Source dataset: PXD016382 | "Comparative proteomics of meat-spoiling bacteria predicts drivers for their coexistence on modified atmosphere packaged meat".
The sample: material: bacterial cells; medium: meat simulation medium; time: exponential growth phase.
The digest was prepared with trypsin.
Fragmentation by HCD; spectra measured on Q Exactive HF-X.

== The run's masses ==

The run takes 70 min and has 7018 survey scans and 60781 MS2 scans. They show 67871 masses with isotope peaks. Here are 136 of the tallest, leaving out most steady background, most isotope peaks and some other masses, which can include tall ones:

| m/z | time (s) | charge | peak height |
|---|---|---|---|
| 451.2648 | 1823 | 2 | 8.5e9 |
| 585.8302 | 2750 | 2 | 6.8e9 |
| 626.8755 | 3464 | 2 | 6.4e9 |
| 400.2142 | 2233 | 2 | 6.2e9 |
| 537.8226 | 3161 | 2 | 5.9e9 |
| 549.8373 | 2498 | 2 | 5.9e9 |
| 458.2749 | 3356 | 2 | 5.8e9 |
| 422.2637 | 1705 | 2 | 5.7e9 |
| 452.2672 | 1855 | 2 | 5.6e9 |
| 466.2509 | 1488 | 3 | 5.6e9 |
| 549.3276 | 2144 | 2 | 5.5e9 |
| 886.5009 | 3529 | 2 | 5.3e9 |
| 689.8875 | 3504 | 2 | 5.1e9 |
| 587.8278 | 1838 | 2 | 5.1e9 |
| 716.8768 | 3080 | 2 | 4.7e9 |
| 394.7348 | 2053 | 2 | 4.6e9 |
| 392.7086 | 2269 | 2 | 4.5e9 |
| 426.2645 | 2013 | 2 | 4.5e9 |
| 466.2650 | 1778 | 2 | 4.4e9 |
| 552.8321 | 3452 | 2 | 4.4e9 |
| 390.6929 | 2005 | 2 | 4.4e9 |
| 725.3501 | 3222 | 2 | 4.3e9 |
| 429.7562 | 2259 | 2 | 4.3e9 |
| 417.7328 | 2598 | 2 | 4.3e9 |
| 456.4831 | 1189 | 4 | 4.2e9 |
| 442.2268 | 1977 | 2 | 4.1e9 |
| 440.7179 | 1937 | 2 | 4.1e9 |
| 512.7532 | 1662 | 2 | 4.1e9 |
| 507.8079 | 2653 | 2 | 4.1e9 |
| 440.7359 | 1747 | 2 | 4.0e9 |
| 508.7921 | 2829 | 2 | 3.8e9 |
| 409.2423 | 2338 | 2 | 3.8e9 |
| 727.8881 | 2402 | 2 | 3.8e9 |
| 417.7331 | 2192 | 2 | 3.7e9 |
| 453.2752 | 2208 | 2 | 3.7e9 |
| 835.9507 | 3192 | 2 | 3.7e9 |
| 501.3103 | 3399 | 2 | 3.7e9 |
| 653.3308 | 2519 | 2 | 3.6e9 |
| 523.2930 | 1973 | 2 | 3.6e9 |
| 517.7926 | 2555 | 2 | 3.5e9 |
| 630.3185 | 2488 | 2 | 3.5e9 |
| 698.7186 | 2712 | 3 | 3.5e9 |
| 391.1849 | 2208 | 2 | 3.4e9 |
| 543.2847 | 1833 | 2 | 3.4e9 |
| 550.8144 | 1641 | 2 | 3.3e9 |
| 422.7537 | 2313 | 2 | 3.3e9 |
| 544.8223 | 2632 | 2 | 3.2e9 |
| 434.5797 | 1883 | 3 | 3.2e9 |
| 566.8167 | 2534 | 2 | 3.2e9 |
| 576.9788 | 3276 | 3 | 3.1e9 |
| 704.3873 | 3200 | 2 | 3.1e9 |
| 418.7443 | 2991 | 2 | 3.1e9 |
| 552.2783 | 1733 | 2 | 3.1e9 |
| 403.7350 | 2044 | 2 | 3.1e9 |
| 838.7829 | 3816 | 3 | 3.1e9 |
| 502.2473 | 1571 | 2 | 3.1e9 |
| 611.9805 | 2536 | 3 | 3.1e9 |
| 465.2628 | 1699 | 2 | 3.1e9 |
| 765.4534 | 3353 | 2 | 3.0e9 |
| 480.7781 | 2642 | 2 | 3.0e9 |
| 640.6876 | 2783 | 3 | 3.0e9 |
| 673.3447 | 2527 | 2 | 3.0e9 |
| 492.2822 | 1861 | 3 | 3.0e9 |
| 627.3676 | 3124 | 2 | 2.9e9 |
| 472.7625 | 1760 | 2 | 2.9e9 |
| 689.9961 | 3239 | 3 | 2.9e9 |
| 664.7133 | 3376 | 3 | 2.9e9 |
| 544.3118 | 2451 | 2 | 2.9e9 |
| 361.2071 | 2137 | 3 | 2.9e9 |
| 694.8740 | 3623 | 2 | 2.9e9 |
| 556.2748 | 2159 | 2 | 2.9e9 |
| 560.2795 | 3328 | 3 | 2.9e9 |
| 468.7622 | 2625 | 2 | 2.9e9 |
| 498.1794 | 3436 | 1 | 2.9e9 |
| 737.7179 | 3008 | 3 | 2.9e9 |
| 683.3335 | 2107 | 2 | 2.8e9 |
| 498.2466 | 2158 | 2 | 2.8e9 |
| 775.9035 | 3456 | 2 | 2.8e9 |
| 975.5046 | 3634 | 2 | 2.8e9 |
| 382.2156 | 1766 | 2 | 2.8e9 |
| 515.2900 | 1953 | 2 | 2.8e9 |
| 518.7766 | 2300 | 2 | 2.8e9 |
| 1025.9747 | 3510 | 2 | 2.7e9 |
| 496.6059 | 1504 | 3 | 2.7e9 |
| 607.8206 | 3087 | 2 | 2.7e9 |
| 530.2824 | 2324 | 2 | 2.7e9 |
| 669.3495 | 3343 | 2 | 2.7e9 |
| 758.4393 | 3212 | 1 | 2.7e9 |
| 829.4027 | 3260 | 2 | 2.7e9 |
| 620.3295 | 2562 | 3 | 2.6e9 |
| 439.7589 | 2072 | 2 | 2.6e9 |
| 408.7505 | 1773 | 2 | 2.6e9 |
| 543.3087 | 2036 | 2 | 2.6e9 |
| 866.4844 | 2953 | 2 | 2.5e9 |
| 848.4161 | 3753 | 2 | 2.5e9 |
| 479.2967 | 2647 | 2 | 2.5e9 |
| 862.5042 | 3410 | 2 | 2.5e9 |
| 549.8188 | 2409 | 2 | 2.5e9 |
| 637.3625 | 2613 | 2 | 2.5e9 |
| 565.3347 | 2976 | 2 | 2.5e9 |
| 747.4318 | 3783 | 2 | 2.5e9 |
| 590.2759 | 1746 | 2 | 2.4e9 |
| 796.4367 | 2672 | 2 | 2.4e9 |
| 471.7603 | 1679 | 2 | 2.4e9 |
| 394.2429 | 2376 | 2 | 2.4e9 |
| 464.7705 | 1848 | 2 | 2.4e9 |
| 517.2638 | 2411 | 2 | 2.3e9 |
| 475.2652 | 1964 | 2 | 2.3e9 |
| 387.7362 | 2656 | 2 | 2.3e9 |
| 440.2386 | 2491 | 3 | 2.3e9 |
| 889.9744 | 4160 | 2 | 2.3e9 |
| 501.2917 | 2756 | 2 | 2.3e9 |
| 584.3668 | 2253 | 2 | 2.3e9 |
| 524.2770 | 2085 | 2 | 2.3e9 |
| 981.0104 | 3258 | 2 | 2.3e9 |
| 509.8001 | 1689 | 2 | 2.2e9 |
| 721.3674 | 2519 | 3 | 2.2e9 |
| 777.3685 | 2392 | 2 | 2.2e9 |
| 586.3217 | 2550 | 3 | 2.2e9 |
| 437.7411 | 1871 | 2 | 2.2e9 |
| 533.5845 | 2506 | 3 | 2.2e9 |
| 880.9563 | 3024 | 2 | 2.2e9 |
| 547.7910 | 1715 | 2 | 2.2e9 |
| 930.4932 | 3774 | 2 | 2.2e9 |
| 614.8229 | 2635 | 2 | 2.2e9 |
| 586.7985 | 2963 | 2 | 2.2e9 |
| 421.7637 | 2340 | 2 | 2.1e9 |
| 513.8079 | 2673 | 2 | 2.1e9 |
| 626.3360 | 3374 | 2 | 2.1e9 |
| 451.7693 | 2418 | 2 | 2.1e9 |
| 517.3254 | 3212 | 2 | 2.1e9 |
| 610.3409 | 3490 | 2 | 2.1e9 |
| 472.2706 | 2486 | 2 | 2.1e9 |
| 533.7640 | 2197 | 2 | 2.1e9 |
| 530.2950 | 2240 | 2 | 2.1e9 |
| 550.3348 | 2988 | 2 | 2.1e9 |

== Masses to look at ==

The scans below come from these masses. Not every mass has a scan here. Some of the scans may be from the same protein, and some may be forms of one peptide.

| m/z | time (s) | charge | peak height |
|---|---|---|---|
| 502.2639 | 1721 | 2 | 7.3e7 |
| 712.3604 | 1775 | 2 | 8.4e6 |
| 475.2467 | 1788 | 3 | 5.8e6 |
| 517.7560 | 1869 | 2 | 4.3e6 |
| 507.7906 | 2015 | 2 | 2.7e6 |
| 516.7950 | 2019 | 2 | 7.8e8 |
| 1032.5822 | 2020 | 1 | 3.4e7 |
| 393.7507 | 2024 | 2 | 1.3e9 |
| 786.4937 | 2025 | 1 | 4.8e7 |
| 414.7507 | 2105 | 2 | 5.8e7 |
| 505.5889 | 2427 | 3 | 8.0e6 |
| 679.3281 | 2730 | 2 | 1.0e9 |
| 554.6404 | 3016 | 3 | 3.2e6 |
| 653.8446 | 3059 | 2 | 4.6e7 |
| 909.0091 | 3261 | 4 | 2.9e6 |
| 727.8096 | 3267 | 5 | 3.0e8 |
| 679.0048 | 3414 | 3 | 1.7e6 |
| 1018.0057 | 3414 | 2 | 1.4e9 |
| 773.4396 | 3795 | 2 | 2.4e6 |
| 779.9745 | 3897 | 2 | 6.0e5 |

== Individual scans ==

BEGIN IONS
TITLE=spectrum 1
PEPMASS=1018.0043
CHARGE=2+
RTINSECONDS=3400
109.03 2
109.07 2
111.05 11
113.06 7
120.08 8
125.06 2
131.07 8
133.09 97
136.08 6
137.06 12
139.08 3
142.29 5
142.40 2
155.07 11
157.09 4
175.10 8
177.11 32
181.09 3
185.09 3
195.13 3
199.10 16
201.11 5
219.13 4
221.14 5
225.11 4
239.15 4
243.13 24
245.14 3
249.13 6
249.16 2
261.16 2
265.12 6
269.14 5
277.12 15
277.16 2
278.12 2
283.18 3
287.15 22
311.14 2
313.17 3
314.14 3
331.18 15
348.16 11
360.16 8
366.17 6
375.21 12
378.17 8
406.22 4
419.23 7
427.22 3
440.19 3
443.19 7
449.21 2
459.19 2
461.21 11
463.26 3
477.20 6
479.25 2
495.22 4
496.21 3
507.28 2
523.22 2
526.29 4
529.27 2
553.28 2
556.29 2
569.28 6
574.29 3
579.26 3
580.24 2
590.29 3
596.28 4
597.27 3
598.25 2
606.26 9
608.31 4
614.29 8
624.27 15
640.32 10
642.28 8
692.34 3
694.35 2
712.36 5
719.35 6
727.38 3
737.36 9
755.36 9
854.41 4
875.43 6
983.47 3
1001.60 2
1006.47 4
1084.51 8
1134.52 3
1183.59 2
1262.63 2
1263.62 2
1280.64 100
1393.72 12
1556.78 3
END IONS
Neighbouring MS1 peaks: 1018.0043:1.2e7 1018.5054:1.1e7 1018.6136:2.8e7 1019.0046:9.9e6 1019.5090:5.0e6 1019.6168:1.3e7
Peaks accounted for:
m/z 406.22: y3
m/z 569.28: y4
m/z 640.32: y5
m/z 854.41: y7
m/z 983.47: y8
m/z 1084.51: y9
m/z 1183.59: y10
m/z 1393.72: y12
m/z 1556.78: y13
m/z 277.12: b2
m/z 378.17: b3
m/z 642.28: b5
m/z 1280.64: b11
m/z 1263.62: y11-NH3
m/z 360.16: b3-H2O
m/z 461.21: b4-H2O
m/z 624.27: b5-H2O
m/z 737.36: b6-H2O
m/z 1262.63: b11-H2O
m/z 249.13: a2
m/z 614.29: a5
m/z 348.16: internal TTY-H2O
m/z 366.17: internal TTY
m/z 427.22: internal PVTE
m/z 449.21: internal VDAY
m/z 479.25: internal TTYI
m/z 495.22: internal ETTY
m/z 526.29: internal PVTEV
m/z 120.08: Imm-F
m/z 136.08: Imm-Y
Proposed sequence: FETTYIPVTEVDAYMQK
Est. probability: 99%
Could also be: none
Source protein: Transcriptional repressor (KII88_00395, A0AB35FWE0)

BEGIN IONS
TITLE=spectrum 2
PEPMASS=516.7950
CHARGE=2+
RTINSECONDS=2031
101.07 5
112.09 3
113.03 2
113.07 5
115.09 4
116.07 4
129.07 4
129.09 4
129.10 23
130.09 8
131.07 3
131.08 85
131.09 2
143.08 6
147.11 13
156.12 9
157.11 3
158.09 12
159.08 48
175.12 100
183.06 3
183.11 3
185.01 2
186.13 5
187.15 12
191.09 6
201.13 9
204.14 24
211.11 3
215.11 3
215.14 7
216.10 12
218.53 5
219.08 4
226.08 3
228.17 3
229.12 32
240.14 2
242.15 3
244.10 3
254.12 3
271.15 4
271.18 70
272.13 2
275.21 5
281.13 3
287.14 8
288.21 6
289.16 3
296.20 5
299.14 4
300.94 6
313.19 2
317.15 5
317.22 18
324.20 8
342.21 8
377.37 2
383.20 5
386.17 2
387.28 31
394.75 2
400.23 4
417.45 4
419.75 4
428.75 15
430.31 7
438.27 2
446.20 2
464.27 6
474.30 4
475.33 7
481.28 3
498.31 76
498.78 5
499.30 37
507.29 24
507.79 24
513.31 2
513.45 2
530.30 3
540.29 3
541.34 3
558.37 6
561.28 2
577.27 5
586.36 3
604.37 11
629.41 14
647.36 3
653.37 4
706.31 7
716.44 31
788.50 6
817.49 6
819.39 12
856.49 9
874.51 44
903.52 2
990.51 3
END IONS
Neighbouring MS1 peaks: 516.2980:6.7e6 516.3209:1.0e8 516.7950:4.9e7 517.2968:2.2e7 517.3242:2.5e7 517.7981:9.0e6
Peaks accounted for:
m/z 147.11: y1
m/z 204.14: y2
m/z 317.22: y3
m/z 430.31: y4
m/z 558.37: y5
m/z 629.41: y6
m/z 716.44: y7
m/z 817.49: y8
m/z 874.51: y9
m/z 159.08: b2
m/z 216.10: b3
m/z 317.15: b4
m/z 129.10: y1-H2O
m/z 130.09: y1-NH3
m/z 186.13: y2-H2O
m/z 541.34: y5-NH3
m/z 856.49: y9-H2O
m/z 428.75: y9-H2O 2+
m/z 464.27: y10-H2O 2+
m/z 299.14: b4-H2O
m/z 386.17: b5-H2O
m/z 131.08: a2
m/z 289.16: a4
m/z 507.79: prec-H2O 2+
m/z 287.14: internal SAQ
m/z 313.19: internal AQI
m/z 101.07: Imm-Q
Proposed sequence: SAGTSAQILGK
Est. probability: 99%
Could also be: none
Source protein: Large ribosomal subunit protein uL2 (rplB, A0AB35G078)

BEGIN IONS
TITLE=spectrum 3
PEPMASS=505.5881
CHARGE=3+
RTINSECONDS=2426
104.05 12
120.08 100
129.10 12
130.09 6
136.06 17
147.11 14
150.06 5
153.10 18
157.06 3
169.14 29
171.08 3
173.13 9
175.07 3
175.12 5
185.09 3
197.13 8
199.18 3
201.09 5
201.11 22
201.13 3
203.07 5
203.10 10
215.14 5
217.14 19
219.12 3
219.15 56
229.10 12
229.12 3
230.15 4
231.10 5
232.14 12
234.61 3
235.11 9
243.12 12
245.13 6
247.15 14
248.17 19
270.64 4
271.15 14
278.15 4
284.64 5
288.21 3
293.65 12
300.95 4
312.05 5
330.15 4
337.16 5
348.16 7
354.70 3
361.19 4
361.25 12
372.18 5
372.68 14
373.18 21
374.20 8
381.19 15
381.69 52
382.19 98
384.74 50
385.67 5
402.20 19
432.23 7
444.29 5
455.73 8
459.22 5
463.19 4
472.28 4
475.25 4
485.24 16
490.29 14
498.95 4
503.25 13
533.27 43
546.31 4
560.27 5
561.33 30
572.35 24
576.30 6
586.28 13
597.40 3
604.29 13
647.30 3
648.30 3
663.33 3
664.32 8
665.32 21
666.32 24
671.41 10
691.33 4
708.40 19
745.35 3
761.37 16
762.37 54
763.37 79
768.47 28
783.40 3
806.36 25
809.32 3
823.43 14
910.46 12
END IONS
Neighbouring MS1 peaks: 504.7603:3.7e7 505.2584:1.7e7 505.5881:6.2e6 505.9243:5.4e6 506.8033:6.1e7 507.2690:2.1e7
Peaks accounted for:
m/z 147.11: y1
m/z 248.17: y2
m/z 361.25: y3
m/z 490.29: y4
m/z 561.33: y5
m/z 708.40: y6
m/z 354.70: y6 2+
m/z 823.43: y7
m/z 910.46: y8
m/z 271.15: b2
m/z 402.20: b3
m/z 503.25: b4
m/z 604.29: b5
m/z 691.33: b6
m/z 806.36: b7
m/z 129.10: y1-H2O
m/z 130.09: y1-NH3
m/z 230.15: y2-H2O
m/z 472.28: y4-H2O
m/z 485.24: b4-H2O
m/z 243.12: b4-H2O 2+
m/z 586.28: b5-H2O
m/z 293.65: b5-H2O 2+
m/z 337.16: b6-H2O 2+
m/z 374.20: a3
m/z 475.25: a4
m/z 576.30: a5
m/z 330.15: internal FAE-H2O
m/z 348.16: internal FAE
m/z 463.19: internal DFAE
m/z 104.05: Imm-M
m/z 120.08: Imm-F
Proposed sequence: RNMTTSDFAEITK via the M+1 peak
Est. probability: 99%
Could also be: none
Source protein: Large ribosomal subunit protein uL2 (rplB, A0AB35G078)

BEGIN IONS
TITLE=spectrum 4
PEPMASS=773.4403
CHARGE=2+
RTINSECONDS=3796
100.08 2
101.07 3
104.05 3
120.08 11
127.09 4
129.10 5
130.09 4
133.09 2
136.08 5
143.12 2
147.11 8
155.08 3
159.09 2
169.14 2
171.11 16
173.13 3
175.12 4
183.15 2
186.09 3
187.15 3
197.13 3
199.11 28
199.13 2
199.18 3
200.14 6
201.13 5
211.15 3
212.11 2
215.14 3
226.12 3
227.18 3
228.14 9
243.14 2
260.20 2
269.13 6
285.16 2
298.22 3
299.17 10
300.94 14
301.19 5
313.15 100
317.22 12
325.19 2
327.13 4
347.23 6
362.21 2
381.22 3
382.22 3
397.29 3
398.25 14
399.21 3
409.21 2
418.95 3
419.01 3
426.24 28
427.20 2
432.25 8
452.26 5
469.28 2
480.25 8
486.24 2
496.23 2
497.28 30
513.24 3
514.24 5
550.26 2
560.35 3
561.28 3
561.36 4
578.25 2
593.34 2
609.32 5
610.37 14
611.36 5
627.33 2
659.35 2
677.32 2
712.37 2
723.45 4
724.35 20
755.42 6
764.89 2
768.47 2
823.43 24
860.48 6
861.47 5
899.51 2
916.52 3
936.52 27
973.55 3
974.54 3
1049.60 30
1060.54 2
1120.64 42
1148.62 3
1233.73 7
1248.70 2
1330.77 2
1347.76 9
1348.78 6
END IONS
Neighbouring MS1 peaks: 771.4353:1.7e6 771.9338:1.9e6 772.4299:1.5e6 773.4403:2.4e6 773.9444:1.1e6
Peaks accounted for:
m/z 147.11: y1
m/z 260.20: y2
m/z 317.22: y3
m/z 432.25: y4
m/z 724.35: y6
m/z 823.43: y7
m/z 936.52: y8
m/z 1049.60: y9
m/z 1120.64: y10
m/z 1233.73: y11
m/z 1347.76: y12
m/z 199.11: b2
m/z 313.15: b3
m/z 426.24: b4
m/z 497.28: b5
m/z 610.37: b6
m/z 723.45: b7
m/z 129.10: y1-H2O
m/z 130.09: y1-NH3
m/z 409.21: b4-NH3
m/z 480.25: b5-NH3
m/z 593.34: b6-NH3
m/z 100.08: a1
m/z 171.11: a2
m/z 285.16: a3
m/z 469.28: a5
m/z 186.09: internal AN
m/z 199.18: internal LL-CO
m/z 200.14: internal NI-CO
m/z 227.18: internal LL
m/z 228.14: internal NI
m/z 298.22: internal IAL
m/z 299.17: internal ANI
m/z 397.29: internal ALLV
m/z 136.08: Imm-Y
Proposed sequence: (+26.02)-TANIALLVYEDGIK
Est. probability: 85%
Could also be: none of these (confidence 15%)
Source protein: Large ribosomal subunit protein uL2 (rplB, A0AB35G078)

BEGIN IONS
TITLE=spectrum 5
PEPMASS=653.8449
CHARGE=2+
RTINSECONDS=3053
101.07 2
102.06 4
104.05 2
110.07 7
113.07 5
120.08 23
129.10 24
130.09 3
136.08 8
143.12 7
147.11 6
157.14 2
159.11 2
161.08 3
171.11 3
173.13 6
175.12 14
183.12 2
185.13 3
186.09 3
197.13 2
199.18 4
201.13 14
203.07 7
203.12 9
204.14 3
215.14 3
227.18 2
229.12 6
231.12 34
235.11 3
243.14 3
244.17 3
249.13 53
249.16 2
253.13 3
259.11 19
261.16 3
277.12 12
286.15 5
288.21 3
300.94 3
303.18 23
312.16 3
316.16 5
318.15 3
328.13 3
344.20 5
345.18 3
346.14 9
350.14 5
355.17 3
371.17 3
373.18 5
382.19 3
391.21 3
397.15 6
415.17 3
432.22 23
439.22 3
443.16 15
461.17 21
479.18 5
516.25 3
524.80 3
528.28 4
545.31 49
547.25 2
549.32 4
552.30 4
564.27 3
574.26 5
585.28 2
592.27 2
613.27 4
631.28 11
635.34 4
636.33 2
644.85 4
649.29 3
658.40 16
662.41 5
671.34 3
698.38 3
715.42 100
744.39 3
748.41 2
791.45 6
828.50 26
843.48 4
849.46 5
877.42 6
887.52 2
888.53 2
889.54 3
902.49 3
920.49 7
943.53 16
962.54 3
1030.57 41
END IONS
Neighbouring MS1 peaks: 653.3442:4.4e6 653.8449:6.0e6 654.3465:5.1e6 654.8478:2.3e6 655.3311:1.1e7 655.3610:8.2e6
Peaks accounted for:
m/z 175.12: y1
m/z 303.18: y2
m/z 432.22: y3
m/z 545.31: y4
m/z 658.40: y5
m/z 715.42: y6
m/z 828.50: y7
m/z 943.53: y8
m/z 1030.57: y9
m/z 277.12: b2
m/z 479.18: b4
m/z 592.27: b5
m/z 649.29: b6
m/z 286.15: y2-NH3
m/z 259.11: b2-H2O
m/z 346.14: b3-H2O
m/z 461.17: b4-H2O
m/z 574.26: b5-H2O
m/z 631.28: b6-H2O
m/z 102.06: a1
m/z 249.13: a2
m/z 564.27: a5
m/z 143.12: internal LG-CO
m/z 171.11: internal LG
m/z 199.18: internal II-CO
m/z 201.13: internal DL-CO
m/z 203.07: internal SD
m/z 215.14: internal IE-CO
m/z 227.18: internal II
m/z 229.12: internal DL
m/z 235.11: internal FS
m/z 243.14: internal IE
m/z 316.16: internal SDL
m/z 350.14: internal FSD
m/z 373.18: internal SDLG
m/z 101.07: Imm-Q
m/z 120.08: Imm-F
Proposed sequence: EFSDLGIIEQR
Est. probability: 99%
Could also be: none
Source protein: Transcriptional repressor (KII88_00395, A0AB35FWE0)

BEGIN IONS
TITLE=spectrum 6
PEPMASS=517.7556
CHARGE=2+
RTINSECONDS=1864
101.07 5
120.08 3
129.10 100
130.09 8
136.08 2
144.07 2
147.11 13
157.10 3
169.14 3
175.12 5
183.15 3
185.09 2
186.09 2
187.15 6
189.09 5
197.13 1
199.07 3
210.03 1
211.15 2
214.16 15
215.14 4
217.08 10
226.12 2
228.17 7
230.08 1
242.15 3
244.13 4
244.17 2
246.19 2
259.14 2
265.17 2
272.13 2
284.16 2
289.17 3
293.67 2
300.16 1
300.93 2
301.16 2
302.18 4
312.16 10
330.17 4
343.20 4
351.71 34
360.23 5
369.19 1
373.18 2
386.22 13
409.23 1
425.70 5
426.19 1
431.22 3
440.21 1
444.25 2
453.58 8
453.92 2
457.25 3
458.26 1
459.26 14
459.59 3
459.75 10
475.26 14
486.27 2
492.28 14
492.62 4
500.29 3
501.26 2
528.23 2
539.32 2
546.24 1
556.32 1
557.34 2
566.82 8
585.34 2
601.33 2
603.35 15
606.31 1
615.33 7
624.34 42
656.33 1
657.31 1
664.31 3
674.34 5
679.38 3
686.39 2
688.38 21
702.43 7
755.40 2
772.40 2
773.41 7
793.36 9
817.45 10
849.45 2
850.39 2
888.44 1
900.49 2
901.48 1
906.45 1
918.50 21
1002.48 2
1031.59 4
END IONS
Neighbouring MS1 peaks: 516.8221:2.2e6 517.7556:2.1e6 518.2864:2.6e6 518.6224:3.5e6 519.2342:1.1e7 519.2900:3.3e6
Peaks accounted for:
m/z 175.12: y1
m/z 289.17: y2
m/z 386.22: y3
m/z 664.31: y5
m/z 793.36: y6
m/z 906.45: y7
m/z 242.15: b2
m/z 369.19: y3-NH3
m/z 101.07: a1
m/z 214.16: a2
m/z 343.20: a3
m/z 136.08: Imm-Y
Proposed sequence: (+57.02)-AIEYDPNR
Est. probability: 40%
Could also be: none of these (confidence 60%)
Source protein: Large ribosomal subunit protein uL2 (rplB, A0AB35G078), if the peptide is right

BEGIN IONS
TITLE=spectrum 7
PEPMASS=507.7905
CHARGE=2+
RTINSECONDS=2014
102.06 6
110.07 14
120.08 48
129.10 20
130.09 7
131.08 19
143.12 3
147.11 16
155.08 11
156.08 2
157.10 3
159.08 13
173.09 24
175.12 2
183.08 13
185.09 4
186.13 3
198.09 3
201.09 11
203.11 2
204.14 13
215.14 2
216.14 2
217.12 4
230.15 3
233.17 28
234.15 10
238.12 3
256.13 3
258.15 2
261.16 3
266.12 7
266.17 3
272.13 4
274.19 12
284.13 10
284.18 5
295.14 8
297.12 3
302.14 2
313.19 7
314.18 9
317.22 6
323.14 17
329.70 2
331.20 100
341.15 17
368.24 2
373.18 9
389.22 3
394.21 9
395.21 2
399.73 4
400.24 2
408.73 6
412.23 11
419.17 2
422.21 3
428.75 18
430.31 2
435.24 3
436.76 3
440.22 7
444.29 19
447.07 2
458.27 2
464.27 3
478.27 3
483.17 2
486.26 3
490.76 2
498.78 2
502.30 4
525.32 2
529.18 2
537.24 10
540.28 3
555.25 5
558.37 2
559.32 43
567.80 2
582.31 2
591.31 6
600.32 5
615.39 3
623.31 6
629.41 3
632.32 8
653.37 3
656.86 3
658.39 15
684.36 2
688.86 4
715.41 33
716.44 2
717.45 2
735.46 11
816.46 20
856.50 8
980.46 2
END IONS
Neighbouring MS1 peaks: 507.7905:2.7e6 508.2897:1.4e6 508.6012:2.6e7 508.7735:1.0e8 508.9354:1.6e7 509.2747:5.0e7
Peaks accounted for:
m/z 147.11: y1
m/z 204.14: y2
m/z 317.22: y3
m/z 430.31: y4
m/z 558.37: y5
m/z 629.41: y6
m/z 716.44: y7
m/z 400.24: y8 2+
m/z 856.50: y9
m/z 428.75: y9 2+
m/z 464.27: y10 2+
m/z 159.08: b2
m/z 129.10: y1-H2O
m/z 130.09: y1-NH3
m/z 186.13: y2-H2O
m/z 198.09: b3-H2O
m/z 131.08: a2
m/z 498.78: prec-H2O 2+
Proposed sequence: SAGT(-18.01)SAQILGK
Est. probability: 35%
Could also be: none of these (confidence 65%)
Source protein: Large ribosomal subunit protein uL2 (rplB, A0AB35G078), if the peptide is right

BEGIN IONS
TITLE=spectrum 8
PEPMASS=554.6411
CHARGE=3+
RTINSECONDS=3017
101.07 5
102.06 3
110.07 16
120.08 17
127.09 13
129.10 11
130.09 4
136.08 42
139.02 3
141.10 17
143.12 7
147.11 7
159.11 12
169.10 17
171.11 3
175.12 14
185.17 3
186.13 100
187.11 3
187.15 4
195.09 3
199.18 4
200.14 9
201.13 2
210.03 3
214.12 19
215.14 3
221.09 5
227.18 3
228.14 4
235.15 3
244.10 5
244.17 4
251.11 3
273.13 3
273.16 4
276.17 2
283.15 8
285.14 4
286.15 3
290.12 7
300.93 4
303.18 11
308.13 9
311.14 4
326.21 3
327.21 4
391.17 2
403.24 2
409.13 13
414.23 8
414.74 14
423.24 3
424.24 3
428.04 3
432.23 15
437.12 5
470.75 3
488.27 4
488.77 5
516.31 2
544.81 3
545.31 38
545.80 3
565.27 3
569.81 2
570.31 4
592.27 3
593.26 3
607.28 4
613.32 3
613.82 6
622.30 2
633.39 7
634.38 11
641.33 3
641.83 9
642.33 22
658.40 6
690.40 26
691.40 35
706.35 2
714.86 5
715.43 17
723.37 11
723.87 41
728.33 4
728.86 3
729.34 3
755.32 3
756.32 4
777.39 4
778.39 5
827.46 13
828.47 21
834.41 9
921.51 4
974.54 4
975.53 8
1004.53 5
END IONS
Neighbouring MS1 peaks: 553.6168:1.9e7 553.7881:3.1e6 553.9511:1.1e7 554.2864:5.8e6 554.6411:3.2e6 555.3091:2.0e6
Against scan 5, this peptide measures about 355.23 Da heavier. The peaks in common include that scan's y1, y2, y3, y4 and y5. Shifted by that mass: scan 5's b4 to 834.41 (b7 here), b6 to 1004.53 (b9 here).
Peaks accounted for:
m/z 175.12: y1
m/z 303.18: y2
m/z 432.23: y3
m/z 545.31: y4
m/z 273.16: y4 2+
m/z 658.40: y5
m/z 228.14: b2
m/z 834.41: b7
m/z 1004.53: b9
m/z 200.14: a2
m/z 101.07: Imm-Q
m/z 102.06: Imm-E
m/z 120.08: Imm-F
Proposed sequence: NIKEFSDLGIIEQR
Est. probability: 90%
Could also be: none
Source protein: Transcriptional repressor (KII88_00395, A0AB35FWE0)
Likely co-fragmented peptide: NVYGSYFHGPIFTR (3+, m/z 553.28): b2 214.12, y2 276.17, y3 423.24, y6 690.40, y7 827.46, y8 974.54

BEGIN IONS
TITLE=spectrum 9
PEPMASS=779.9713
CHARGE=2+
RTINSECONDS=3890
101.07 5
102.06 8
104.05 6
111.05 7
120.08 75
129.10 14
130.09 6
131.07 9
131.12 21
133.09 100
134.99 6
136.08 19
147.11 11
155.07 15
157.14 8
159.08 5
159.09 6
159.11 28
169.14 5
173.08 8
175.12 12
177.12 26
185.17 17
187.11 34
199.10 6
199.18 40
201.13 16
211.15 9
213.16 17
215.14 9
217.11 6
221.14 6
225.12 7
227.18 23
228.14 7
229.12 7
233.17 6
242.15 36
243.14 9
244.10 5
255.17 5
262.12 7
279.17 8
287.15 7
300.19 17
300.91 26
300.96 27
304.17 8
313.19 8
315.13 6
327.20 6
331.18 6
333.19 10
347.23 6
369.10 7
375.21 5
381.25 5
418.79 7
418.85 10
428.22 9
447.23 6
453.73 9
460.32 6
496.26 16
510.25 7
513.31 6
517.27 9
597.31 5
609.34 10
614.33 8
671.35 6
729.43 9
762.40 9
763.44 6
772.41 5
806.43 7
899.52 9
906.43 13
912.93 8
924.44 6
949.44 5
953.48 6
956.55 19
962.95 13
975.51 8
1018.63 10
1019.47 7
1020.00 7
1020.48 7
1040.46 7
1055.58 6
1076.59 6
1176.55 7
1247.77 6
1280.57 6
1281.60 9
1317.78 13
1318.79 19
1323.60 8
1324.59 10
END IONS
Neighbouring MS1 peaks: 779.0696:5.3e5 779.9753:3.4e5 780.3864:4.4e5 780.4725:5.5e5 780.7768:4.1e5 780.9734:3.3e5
Peaks accounted for:
m/z 147.11: y1
m/z 347.23: y3
m/z 460.32: y4
m/z 1018.63: y9
m/z 1317.78: y12
m/z 242.15: b2
m/z 313.19: b3
m/z 428.22: b4
m/z 129.10: y1-H2O
m/z 130.09: y1-NH3
m/z 225.12: b2-NH3
m/z 101.07: Imm-Q
m/z 120.08: Imm-F
m/z 1318.79: y12 isotope
Proposed sequence: LQADLAQFVILTVK
Est. probability: 99%
Could also be: none
Source protein: Transcriptional repressor (KII88_00395, A0AB35FWE0)

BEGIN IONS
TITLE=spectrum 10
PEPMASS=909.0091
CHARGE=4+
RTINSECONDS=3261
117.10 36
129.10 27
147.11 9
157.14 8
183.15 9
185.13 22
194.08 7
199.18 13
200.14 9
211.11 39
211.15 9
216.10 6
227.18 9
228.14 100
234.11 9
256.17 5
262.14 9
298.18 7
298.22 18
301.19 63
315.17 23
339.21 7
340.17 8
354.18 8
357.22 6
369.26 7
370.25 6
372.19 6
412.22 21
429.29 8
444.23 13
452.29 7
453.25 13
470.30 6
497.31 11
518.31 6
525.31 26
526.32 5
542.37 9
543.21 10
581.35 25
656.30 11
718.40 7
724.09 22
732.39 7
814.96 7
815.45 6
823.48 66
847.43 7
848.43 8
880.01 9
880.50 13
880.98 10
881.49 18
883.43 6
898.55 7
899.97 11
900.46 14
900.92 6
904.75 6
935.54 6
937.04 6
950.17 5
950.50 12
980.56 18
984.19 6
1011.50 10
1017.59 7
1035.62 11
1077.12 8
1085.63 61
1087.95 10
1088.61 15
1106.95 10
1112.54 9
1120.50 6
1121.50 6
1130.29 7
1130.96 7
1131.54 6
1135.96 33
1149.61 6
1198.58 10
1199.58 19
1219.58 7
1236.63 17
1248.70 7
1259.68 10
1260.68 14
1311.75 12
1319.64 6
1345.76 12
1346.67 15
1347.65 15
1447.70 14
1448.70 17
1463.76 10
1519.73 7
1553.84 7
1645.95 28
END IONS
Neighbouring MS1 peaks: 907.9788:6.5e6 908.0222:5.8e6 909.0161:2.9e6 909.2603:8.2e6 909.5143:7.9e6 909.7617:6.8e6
Peaks accounted for:
m/z 147.11: y1
m/z 301.19: y3
m/z 429.29: y4
m/z 542.37: y5
m/z 898.55: y8
m/z 1035.62: y9
m/z 518.31: y9 2+
m/z 1645.95: y15
m/z 823.48: y15 2+
m/z 880.01: y16 2+
m/z 937.04: y17 2+
m/z 980.56: y18 2+
m/z 1085.63: y20 2+
m/z 724.09: y20 3+
m/z 1311.75: y25 2+
m/z 1087.95: y31 3+
m/z 1106.95: y32 3+
m/z 1135.96: y33 3+
m/z 228.14: b2
m/z 315.17: b3
m/z 372.19: b4
m/z 883.43: b9
m/z 1011.50: b10
m/z 1463.76: b15
m/z 732.39: b15 2+
m/z 880.98: b18 2+
m/z 950.50: b28 3+
m/z 129.10: y1-H2O
m/z 1017.59: y9-H2O
m/z 814.96: y15-NH3 2+
m/z 1077.12: y20-NH3 2+
m/z 211.11: b2-NH3
m/z 354.18: b4-H2O
m/z 200.14: a2
m/z 904.75: prec-NH3 4+
m/z 183.15: internal LP-CO
m/z 199.18: internal LI-CO
m/z 211.15: internal LP
m/z 216.10: internal QS
m/z 227.18: internal LI
m/z 298.18: internal PLS
m/z 340.17: internal PGNA
m/z 412.22: internal PLSN
m/z 525.31: internal PLSNI
m/z 881.49: b18 2+ isotope
Proposed sequence: VQSGPDADIKPGNALPLSNIPEGTLIHNIELKPGK
Est. probability: 90%
Could also be: none
Source protein: Large ribosomal subunit protein uL2 (rplB, A0AB35G078)
Likely co-fragmented peptide: IALATFSTYTQEQVDK (2+, m/z 907.97): b2 185.13, y2 262.14, b3 298.22, b4 369.26, b5 470.30, y7 847.43, y10 1198.58

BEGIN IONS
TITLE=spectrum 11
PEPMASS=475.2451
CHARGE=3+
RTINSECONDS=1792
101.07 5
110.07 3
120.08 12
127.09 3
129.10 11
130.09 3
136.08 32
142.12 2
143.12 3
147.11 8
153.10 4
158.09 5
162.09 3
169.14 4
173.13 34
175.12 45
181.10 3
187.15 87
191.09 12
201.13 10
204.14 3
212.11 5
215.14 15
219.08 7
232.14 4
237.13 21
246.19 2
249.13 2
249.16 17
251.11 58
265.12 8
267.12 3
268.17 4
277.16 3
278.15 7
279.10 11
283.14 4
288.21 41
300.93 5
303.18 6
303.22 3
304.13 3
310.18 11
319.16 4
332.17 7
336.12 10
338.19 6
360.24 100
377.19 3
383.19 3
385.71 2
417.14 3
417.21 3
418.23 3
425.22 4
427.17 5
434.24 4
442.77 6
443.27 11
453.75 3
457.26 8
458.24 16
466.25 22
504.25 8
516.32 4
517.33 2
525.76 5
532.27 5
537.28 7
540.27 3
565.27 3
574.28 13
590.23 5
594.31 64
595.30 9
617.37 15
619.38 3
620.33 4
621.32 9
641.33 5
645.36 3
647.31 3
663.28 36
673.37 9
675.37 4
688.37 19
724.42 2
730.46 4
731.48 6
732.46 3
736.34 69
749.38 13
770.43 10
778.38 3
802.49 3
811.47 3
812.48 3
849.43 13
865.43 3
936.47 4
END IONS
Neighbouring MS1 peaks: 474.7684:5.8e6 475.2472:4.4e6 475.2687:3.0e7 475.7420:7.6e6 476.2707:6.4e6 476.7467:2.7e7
Peaks accounted for:
m/z 175.12: y1
m/z 338.19: y2
m/z 540.27: y4
m/z 641.33: y5
m/z 778.38: y6
m/z 865.43: y7
m/z 936.47: y8
m/z 525.76: y9 2+
m/z 574.28: y10 2+
m/z 277.16: b2
m/z 158.09: y1-NH3
m/z 565.27: y10-H2O 2+
m/z 647.31: y11-NH3 2+
m/z 383.19: b7-H2O 2+
m/z 249.16: a2
m/z 110.07: Imm-H
m/z 136.08: Imm-Y
Proposed sequence: LYPNASHTTTYR
Est. probability: 90%
Could also be: none
Source protein: Transcriptional repressor (KII88_00395, A0AB35FWE0)
Likely co-fragmented peptide: M(+15.99)AITAAQVK (2+, m/z 474.77): y1 147.11, b2 219.08, y2 246.19, b3 332.17, y5 516.32, y6 617.37, y7 730.46

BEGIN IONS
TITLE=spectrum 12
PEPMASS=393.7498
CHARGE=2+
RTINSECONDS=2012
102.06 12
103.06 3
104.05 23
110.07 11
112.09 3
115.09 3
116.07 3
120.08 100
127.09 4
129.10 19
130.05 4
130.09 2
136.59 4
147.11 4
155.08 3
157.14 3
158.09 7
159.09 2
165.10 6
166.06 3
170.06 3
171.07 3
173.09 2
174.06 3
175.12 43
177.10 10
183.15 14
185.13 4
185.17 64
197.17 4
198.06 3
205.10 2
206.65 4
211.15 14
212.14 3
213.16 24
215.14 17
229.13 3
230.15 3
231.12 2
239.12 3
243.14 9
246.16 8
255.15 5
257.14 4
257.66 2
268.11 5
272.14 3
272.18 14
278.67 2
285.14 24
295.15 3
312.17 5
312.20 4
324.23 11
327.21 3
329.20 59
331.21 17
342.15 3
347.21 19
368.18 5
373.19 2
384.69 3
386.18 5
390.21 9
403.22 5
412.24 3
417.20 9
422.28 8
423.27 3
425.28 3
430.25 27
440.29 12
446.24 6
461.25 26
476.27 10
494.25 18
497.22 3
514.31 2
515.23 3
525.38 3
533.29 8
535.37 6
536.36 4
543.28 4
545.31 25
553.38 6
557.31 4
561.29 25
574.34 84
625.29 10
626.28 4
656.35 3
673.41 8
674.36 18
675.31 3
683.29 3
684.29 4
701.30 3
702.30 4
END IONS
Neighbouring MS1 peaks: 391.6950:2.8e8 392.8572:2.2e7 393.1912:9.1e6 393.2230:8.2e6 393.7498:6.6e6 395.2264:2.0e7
Peaks accounted for:
m/z 175.12: y1
m/z 390.21: y3
m/z 461.25: y4
m/z 574.34: y5
m/z 673.41: y6
m/z 213.16: b2
m/z 158.09: y1-NH3
m/z 272.14: y2-NH3
m/z 373.19: y3-NH3
m/z 557.31: y5-NH3
m/z 278.67: y5-H2O 2+
m/z 185.17: a2
m/z 112.09: Imm-R-NH3
Proposed sequence: LVLATNR
Est. probability: 99%
Could also be: none
Source protein: Large ribosomal subunit protein uL2 (rplB, A0AB35G078)
Likely co-fragmented peptide: FHTEEGFGPR (3+, m/z 392.86): y2 272.18, b2 285.14, y3 329.20, b3 386.18, b4 515.23, y5 533.29, b6 701.30

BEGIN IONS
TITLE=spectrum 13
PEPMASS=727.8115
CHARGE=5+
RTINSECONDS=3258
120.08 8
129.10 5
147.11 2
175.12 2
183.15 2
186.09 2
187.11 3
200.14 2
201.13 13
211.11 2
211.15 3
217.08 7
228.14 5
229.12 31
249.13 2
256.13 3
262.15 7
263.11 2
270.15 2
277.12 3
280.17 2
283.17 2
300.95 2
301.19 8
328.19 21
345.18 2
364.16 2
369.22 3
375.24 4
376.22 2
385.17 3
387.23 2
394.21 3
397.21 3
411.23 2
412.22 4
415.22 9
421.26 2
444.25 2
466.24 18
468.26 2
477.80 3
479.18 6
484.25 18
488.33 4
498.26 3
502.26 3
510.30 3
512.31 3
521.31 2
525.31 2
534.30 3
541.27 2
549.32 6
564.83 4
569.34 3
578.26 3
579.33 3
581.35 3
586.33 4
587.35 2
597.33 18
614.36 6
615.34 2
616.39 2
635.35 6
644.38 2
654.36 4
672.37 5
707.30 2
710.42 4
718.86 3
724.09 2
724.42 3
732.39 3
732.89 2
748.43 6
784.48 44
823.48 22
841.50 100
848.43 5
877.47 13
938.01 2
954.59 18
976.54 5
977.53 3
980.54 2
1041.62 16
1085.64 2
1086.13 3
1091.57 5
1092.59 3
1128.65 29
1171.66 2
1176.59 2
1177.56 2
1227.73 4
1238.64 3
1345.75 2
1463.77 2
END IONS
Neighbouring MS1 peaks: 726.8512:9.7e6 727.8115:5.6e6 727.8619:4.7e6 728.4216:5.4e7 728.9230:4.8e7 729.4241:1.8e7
Peaks accounted for:
m/z 147.11: y1
m/z 301.19: y3
m/z 784.48: y7
m/z 421.26: y11 3+
m/z 710.42: y13 2+
m/z 823.48: y15 2+
m/z 549.32: y15 3+
m/z 980.54: y18 2+
m/z 1085.64: y20 2+
m/z 724.09: y20 3+
m/z 228.14: b2
m/z 1463.77: b15
m/z 732.39: b15 2+
m/z 938.01: b19 2+
m/z 129.10: y1-H2O
m/z 187.11: y2-NH3
m/z 211.11: b2-NH3
m/z 200.14: a2
m/z 724.42: y20 3+ isotope
m/z 1086.13: y20 2+ isotope
Proposed sequence: VQSGPDADIKPGNALPLSNIPEGTLIHNIELKPGK via the M+2 peak
Est. probability: 70%
Could also be: none of these (confidence 30%)
Source protein: Large ribosomal subunit protein uL2 (rplB, A0AB35G078), if the peptide is right

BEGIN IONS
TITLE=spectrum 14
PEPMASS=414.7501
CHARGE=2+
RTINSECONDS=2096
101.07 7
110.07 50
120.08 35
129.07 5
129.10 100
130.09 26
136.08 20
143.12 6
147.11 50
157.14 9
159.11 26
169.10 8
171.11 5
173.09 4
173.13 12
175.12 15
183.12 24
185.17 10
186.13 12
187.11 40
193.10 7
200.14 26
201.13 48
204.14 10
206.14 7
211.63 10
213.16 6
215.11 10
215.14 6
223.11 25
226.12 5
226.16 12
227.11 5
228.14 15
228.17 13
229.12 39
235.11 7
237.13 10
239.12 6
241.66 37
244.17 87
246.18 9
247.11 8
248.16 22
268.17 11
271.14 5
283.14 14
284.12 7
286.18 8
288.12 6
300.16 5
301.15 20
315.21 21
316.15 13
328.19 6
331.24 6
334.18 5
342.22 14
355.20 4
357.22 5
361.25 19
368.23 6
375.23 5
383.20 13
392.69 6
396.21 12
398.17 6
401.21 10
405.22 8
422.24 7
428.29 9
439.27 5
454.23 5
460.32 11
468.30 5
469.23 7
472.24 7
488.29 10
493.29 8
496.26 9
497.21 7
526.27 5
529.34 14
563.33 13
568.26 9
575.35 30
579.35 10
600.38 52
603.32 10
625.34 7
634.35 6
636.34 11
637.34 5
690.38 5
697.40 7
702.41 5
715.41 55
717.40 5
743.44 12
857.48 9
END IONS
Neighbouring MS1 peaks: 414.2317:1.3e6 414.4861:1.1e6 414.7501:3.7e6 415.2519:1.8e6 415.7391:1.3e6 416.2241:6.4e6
Peaks accounted for:
m/z 147.11: y1
m/z 244.17: y2
m/z 315.21: y3
m/z 428.29: y4
m/z 529.34: y5
m/z 600.38: y6
m/z 715.41: y7
m/z 229.12: b2
m/z 300.16: b3
m/z 401.21: b4
m/z 129.10: y1-H2O
m/z 130.09: y1-NH3
m/z 226.16: y2-H2O
m/z 697.40: y7-H2O
m/z 383.20: b4-H2O
m/z 201.13: a2
m/z 268.17: internal ATL-H2O
m/z 286.18: internal ATL
m/z 288.12: internal DAT
m/z 357.22: internal ATLA
Proposed sequence: LDATLAPK
Est. probability: 99%
Could also be: none
Source protein: Transcriptional repressor (KII88_00395, A0AB35FWE0)

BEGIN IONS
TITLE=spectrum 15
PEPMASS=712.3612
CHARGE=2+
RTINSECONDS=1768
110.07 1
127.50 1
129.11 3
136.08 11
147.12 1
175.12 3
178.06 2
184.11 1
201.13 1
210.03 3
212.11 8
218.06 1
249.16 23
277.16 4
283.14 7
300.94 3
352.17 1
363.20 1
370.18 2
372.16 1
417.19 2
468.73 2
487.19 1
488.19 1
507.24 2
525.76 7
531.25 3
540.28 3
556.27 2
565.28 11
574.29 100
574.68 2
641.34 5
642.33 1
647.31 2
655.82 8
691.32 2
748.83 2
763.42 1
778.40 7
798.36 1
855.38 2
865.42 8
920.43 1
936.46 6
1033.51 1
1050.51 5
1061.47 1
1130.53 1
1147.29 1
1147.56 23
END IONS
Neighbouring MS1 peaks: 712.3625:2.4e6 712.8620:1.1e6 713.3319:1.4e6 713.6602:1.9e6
Same neutral mass as scan 11, at another charge and at about the same time. Shared peaks include that scan's y1, y4, y5, y6, y7, y8, y9 2+ and y10 2+.
Peaks accounted for:
m/z 175.12: y1
m/z 540.28: y4
m/z 641.34: y5
m/z 778.40: y6
m/z 865.42: y7
m/z 936.46: y8
m/z 468.73: y8 2+
m/z 1050.51: y9
m/z 525.76: y9 2+
m/z 1147.56: y10
m/z 574.29: y10 2+
m/z 655.82: y11 2+
m/z 277.16: b2
m/z 1130.53: y10-NH3
m/z 565.28: y10-H2O 2+
m/z 647.31: y11-NH3 2+
m/z 249.16: a2
m/z 184.11: internal PN-CO
m/z 212.11: internal PN
m/z 283.14: internal PNA
m/z 370.18: internal PNAS
m/z 507.24: internal PNASH
m/z 110.07: Imm-H
m/z 136.08: Imm-Y
Proposed sequence: LYPNASHTTTYR
Est. probability: 99%
Could also be: none
Source protein: Transcriptional repressor (KII88_00395, A0AB35FWE0)

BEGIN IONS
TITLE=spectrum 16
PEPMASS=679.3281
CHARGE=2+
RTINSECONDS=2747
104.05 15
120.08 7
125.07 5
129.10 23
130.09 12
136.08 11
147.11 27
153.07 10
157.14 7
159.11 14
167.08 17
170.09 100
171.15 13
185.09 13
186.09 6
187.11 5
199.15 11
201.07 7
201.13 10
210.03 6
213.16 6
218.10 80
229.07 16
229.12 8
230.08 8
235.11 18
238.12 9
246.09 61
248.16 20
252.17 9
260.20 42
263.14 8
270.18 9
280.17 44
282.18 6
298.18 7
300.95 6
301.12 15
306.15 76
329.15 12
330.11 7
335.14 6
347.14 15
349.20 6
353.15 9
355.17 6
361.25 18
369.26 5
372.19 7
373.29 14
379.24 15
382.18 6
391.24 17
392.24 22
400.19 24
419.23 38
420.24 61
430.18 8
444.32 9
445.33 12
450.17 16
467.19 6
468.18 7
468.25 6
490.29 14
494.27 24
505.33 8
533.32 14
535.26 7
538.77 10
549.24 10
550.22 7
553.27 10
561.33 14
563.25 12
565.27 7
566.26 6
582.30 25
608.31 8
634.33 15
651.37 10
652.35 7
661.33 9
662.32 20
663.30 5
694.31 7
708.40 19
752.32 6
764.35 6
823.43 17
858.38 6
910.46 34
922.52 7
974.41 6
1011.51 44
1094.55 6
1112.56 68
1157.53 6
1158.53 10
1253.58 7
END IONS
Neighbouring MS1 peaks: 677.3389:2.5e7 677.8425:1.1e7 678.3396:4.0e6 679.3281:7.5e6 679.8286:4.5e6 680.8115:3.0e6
Peaks accounted for:
m/z 147.11: y1
m/z 248.16: y2
m/z 361.25: y3
m/z 490.29: y4
m/z 561.33: y5
m/z 708.40: y6
m/z 823.43: y7
m/z 910.46: y8
m/z 1011.51: y9
m/z 1112.56: y10
m/z 246.09: b2
m/z 347.14: b3
m/z 129.10: y1-H2O
m/z 130.09: y1-NH3
m/z 1094.55: y10-H2O
m/z 229.07: b2-NH3
m/z 330.11: b3-NH3
m/z 430.18: b4-H2O
m/z 218.10: a2
m/z 104.05: Imm-M
m/z 120.08: Imm-F
Proposed sequence: NMTTSDFAEITK
Est. probability: 99%
Could also be: none
Source protein: Large ribosomal subunit protein uL2 (rplB, A0AB35G078)

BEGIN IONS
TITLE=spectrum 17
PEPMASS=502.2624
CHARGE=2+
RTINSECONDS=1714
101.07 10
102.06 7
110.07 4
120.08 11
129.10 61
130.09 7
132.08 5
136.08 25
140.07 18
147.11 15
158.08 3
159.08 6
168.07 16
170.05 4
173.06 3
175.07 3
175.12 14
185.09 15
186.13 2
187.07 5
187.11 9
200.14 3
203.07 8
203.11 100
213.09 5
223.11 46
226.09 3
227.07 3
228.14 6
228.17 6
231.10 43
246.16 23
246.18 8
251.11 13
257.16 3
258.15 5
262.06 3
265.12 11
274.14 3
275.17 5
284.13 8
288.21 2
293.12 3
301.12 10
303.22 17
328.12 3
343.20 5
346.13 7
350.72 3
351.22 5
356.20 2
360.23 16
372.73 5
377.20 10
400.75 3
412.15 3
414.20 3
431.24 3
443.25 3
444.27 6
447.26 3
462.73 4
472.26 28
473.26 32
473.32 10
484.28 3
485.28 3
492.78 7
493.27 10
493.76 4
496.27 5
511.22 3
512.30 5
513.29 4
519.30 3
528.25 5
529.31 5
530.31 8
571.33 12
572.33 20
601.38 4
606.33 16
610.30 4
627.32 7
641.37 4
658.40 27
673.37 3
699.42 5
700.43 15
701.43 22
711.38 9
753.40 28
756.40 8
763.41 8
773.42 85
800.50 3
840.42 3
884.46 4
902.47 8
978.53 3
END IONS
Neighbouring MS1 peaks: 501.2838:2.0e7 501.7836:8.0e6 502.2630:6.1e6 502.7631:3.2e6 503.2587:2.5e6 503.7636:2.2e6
Peaks accounted for:
m/z 147.11: y1
m/z 246.18: y2
m/z 360.23: y3
m/z 473.32: y4
m/z 601.38: y5
m/z 658.40: y6
m/z 773.42: y7
m/z 902.47: y8
m/z 231.10: b2
m/z 346.13: b3
m/z 129.10: y1-H2O
m/z 130.09: y1-NH3
m/z 228.17: y2-H2O
m/z 343.20: y3-NH3
m/z 641.37: y6-NH3
m/z 756.40: y7-NH3
m/z 884.46: y8-H2O
m/z 213.09: b2-H2O
m/z 328.12: b3-H2O
m/z 203.11: a2
m/z 301.12: internal DGQ
m/z 356.20: internal QLN
m/z 414.20: internal DGQL
m/z 101.07: Imm-Q
m/z 102.06: Imm-E
Proposed sequence: TEDGQLNVK
Est. probability: 99%
Could also be: none
Source protein: Transcriptional repressor (KII88_00395, A0AB35FWE0)

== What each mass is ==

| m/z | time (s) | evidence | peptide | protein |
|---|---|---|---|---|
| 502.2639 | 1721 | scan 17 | TEDGQLNVK | Transcriptional repressor (A0AB35FWE0) |
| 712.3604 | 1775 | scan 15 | LYPNASHTTTYR | Transcriptional repressor (A0AB35FWE0) |
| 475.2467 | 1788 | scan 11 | LYPNASHTTTYR | Transcriptional repressor (A0AB35FWE0) |
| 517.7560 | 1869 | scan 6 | (+57.02)-AIEYDPNR (only a guess) | rplB, if the peptide is right |
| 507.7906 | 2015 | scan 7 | SAGT(-18.01)SAQILGK (only a guess) | rplB, if the peptide is right |
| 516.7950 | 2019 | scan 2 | SAGTSAQILGK | rplB |
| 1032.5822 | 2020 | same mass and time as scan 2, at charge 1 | SAGTSAQILGK | rplB |
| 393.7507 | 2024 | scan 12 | LVLATNR | rplB |
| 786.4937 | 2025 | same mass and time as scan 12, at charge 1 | LVLATNR | rplB |
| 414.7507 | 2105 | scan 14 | LDATLAPK | Transcriptional repressor (A0AB35FWE0) |
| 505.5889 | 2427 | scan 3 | RNMTTSDFAEITK via the M+1 peak | rplB |
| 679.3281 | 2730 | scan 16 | NMTTSDFAEITK | rplB |
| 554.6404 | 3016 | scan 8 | NIKEFSDLGIIEQR | Transcriptional repressor (A0AB35FWE0) |
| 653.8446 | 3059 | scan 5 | EFSDLGIIEQR | Transcriptional repressor (A0AB35FWE0) |
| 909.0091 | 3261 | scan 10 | VQSGPDADIKPGNALPLSNIPEGTLIHNIELKPGK | rplB |
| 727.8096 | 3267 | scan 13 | VQSGPDADIKPGNALPLSNIPEGTLIHNIELKPGK via the M+2 peak (uncertain) | rplB, if the peptide is right |
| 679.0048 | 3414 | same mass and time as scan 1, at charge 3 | FETTYIPVTEVDAYMQK | Transcriptional repressor (A0AB35FWE0) |
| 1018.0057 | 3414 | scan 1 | FETTYIPVTEVDAYMQK | Transcriptional repressor (A0AB35FWE0) |
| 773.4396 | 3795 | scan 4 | (+26.02)-TANIALLVYEDGIK | rplB |
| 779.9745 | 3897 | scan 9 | LQADLAQFVILTVK | Transcriptional repressor (A0AB35FWE0) |

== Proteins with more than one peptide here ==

- Scans 1, 5, 8, 9, 11, 14, 15 and 17: 7 peptides of Transcriptional repressor (KII88_00395, A0AB35FWE0). These scans cover residues 42-93 and 117-138 of its 154 residues.
- Scans 2, 3, 4, 10, 12 and 16: 6 peptides of Large ribosomal subunit protein uL2 (rplB, A0AB35G078). These scans cover residues 14-26, 88-101, 116-150, 157-167 and 183-189 of its 277 residues. Scans 6, 7 and 13 may belong here too.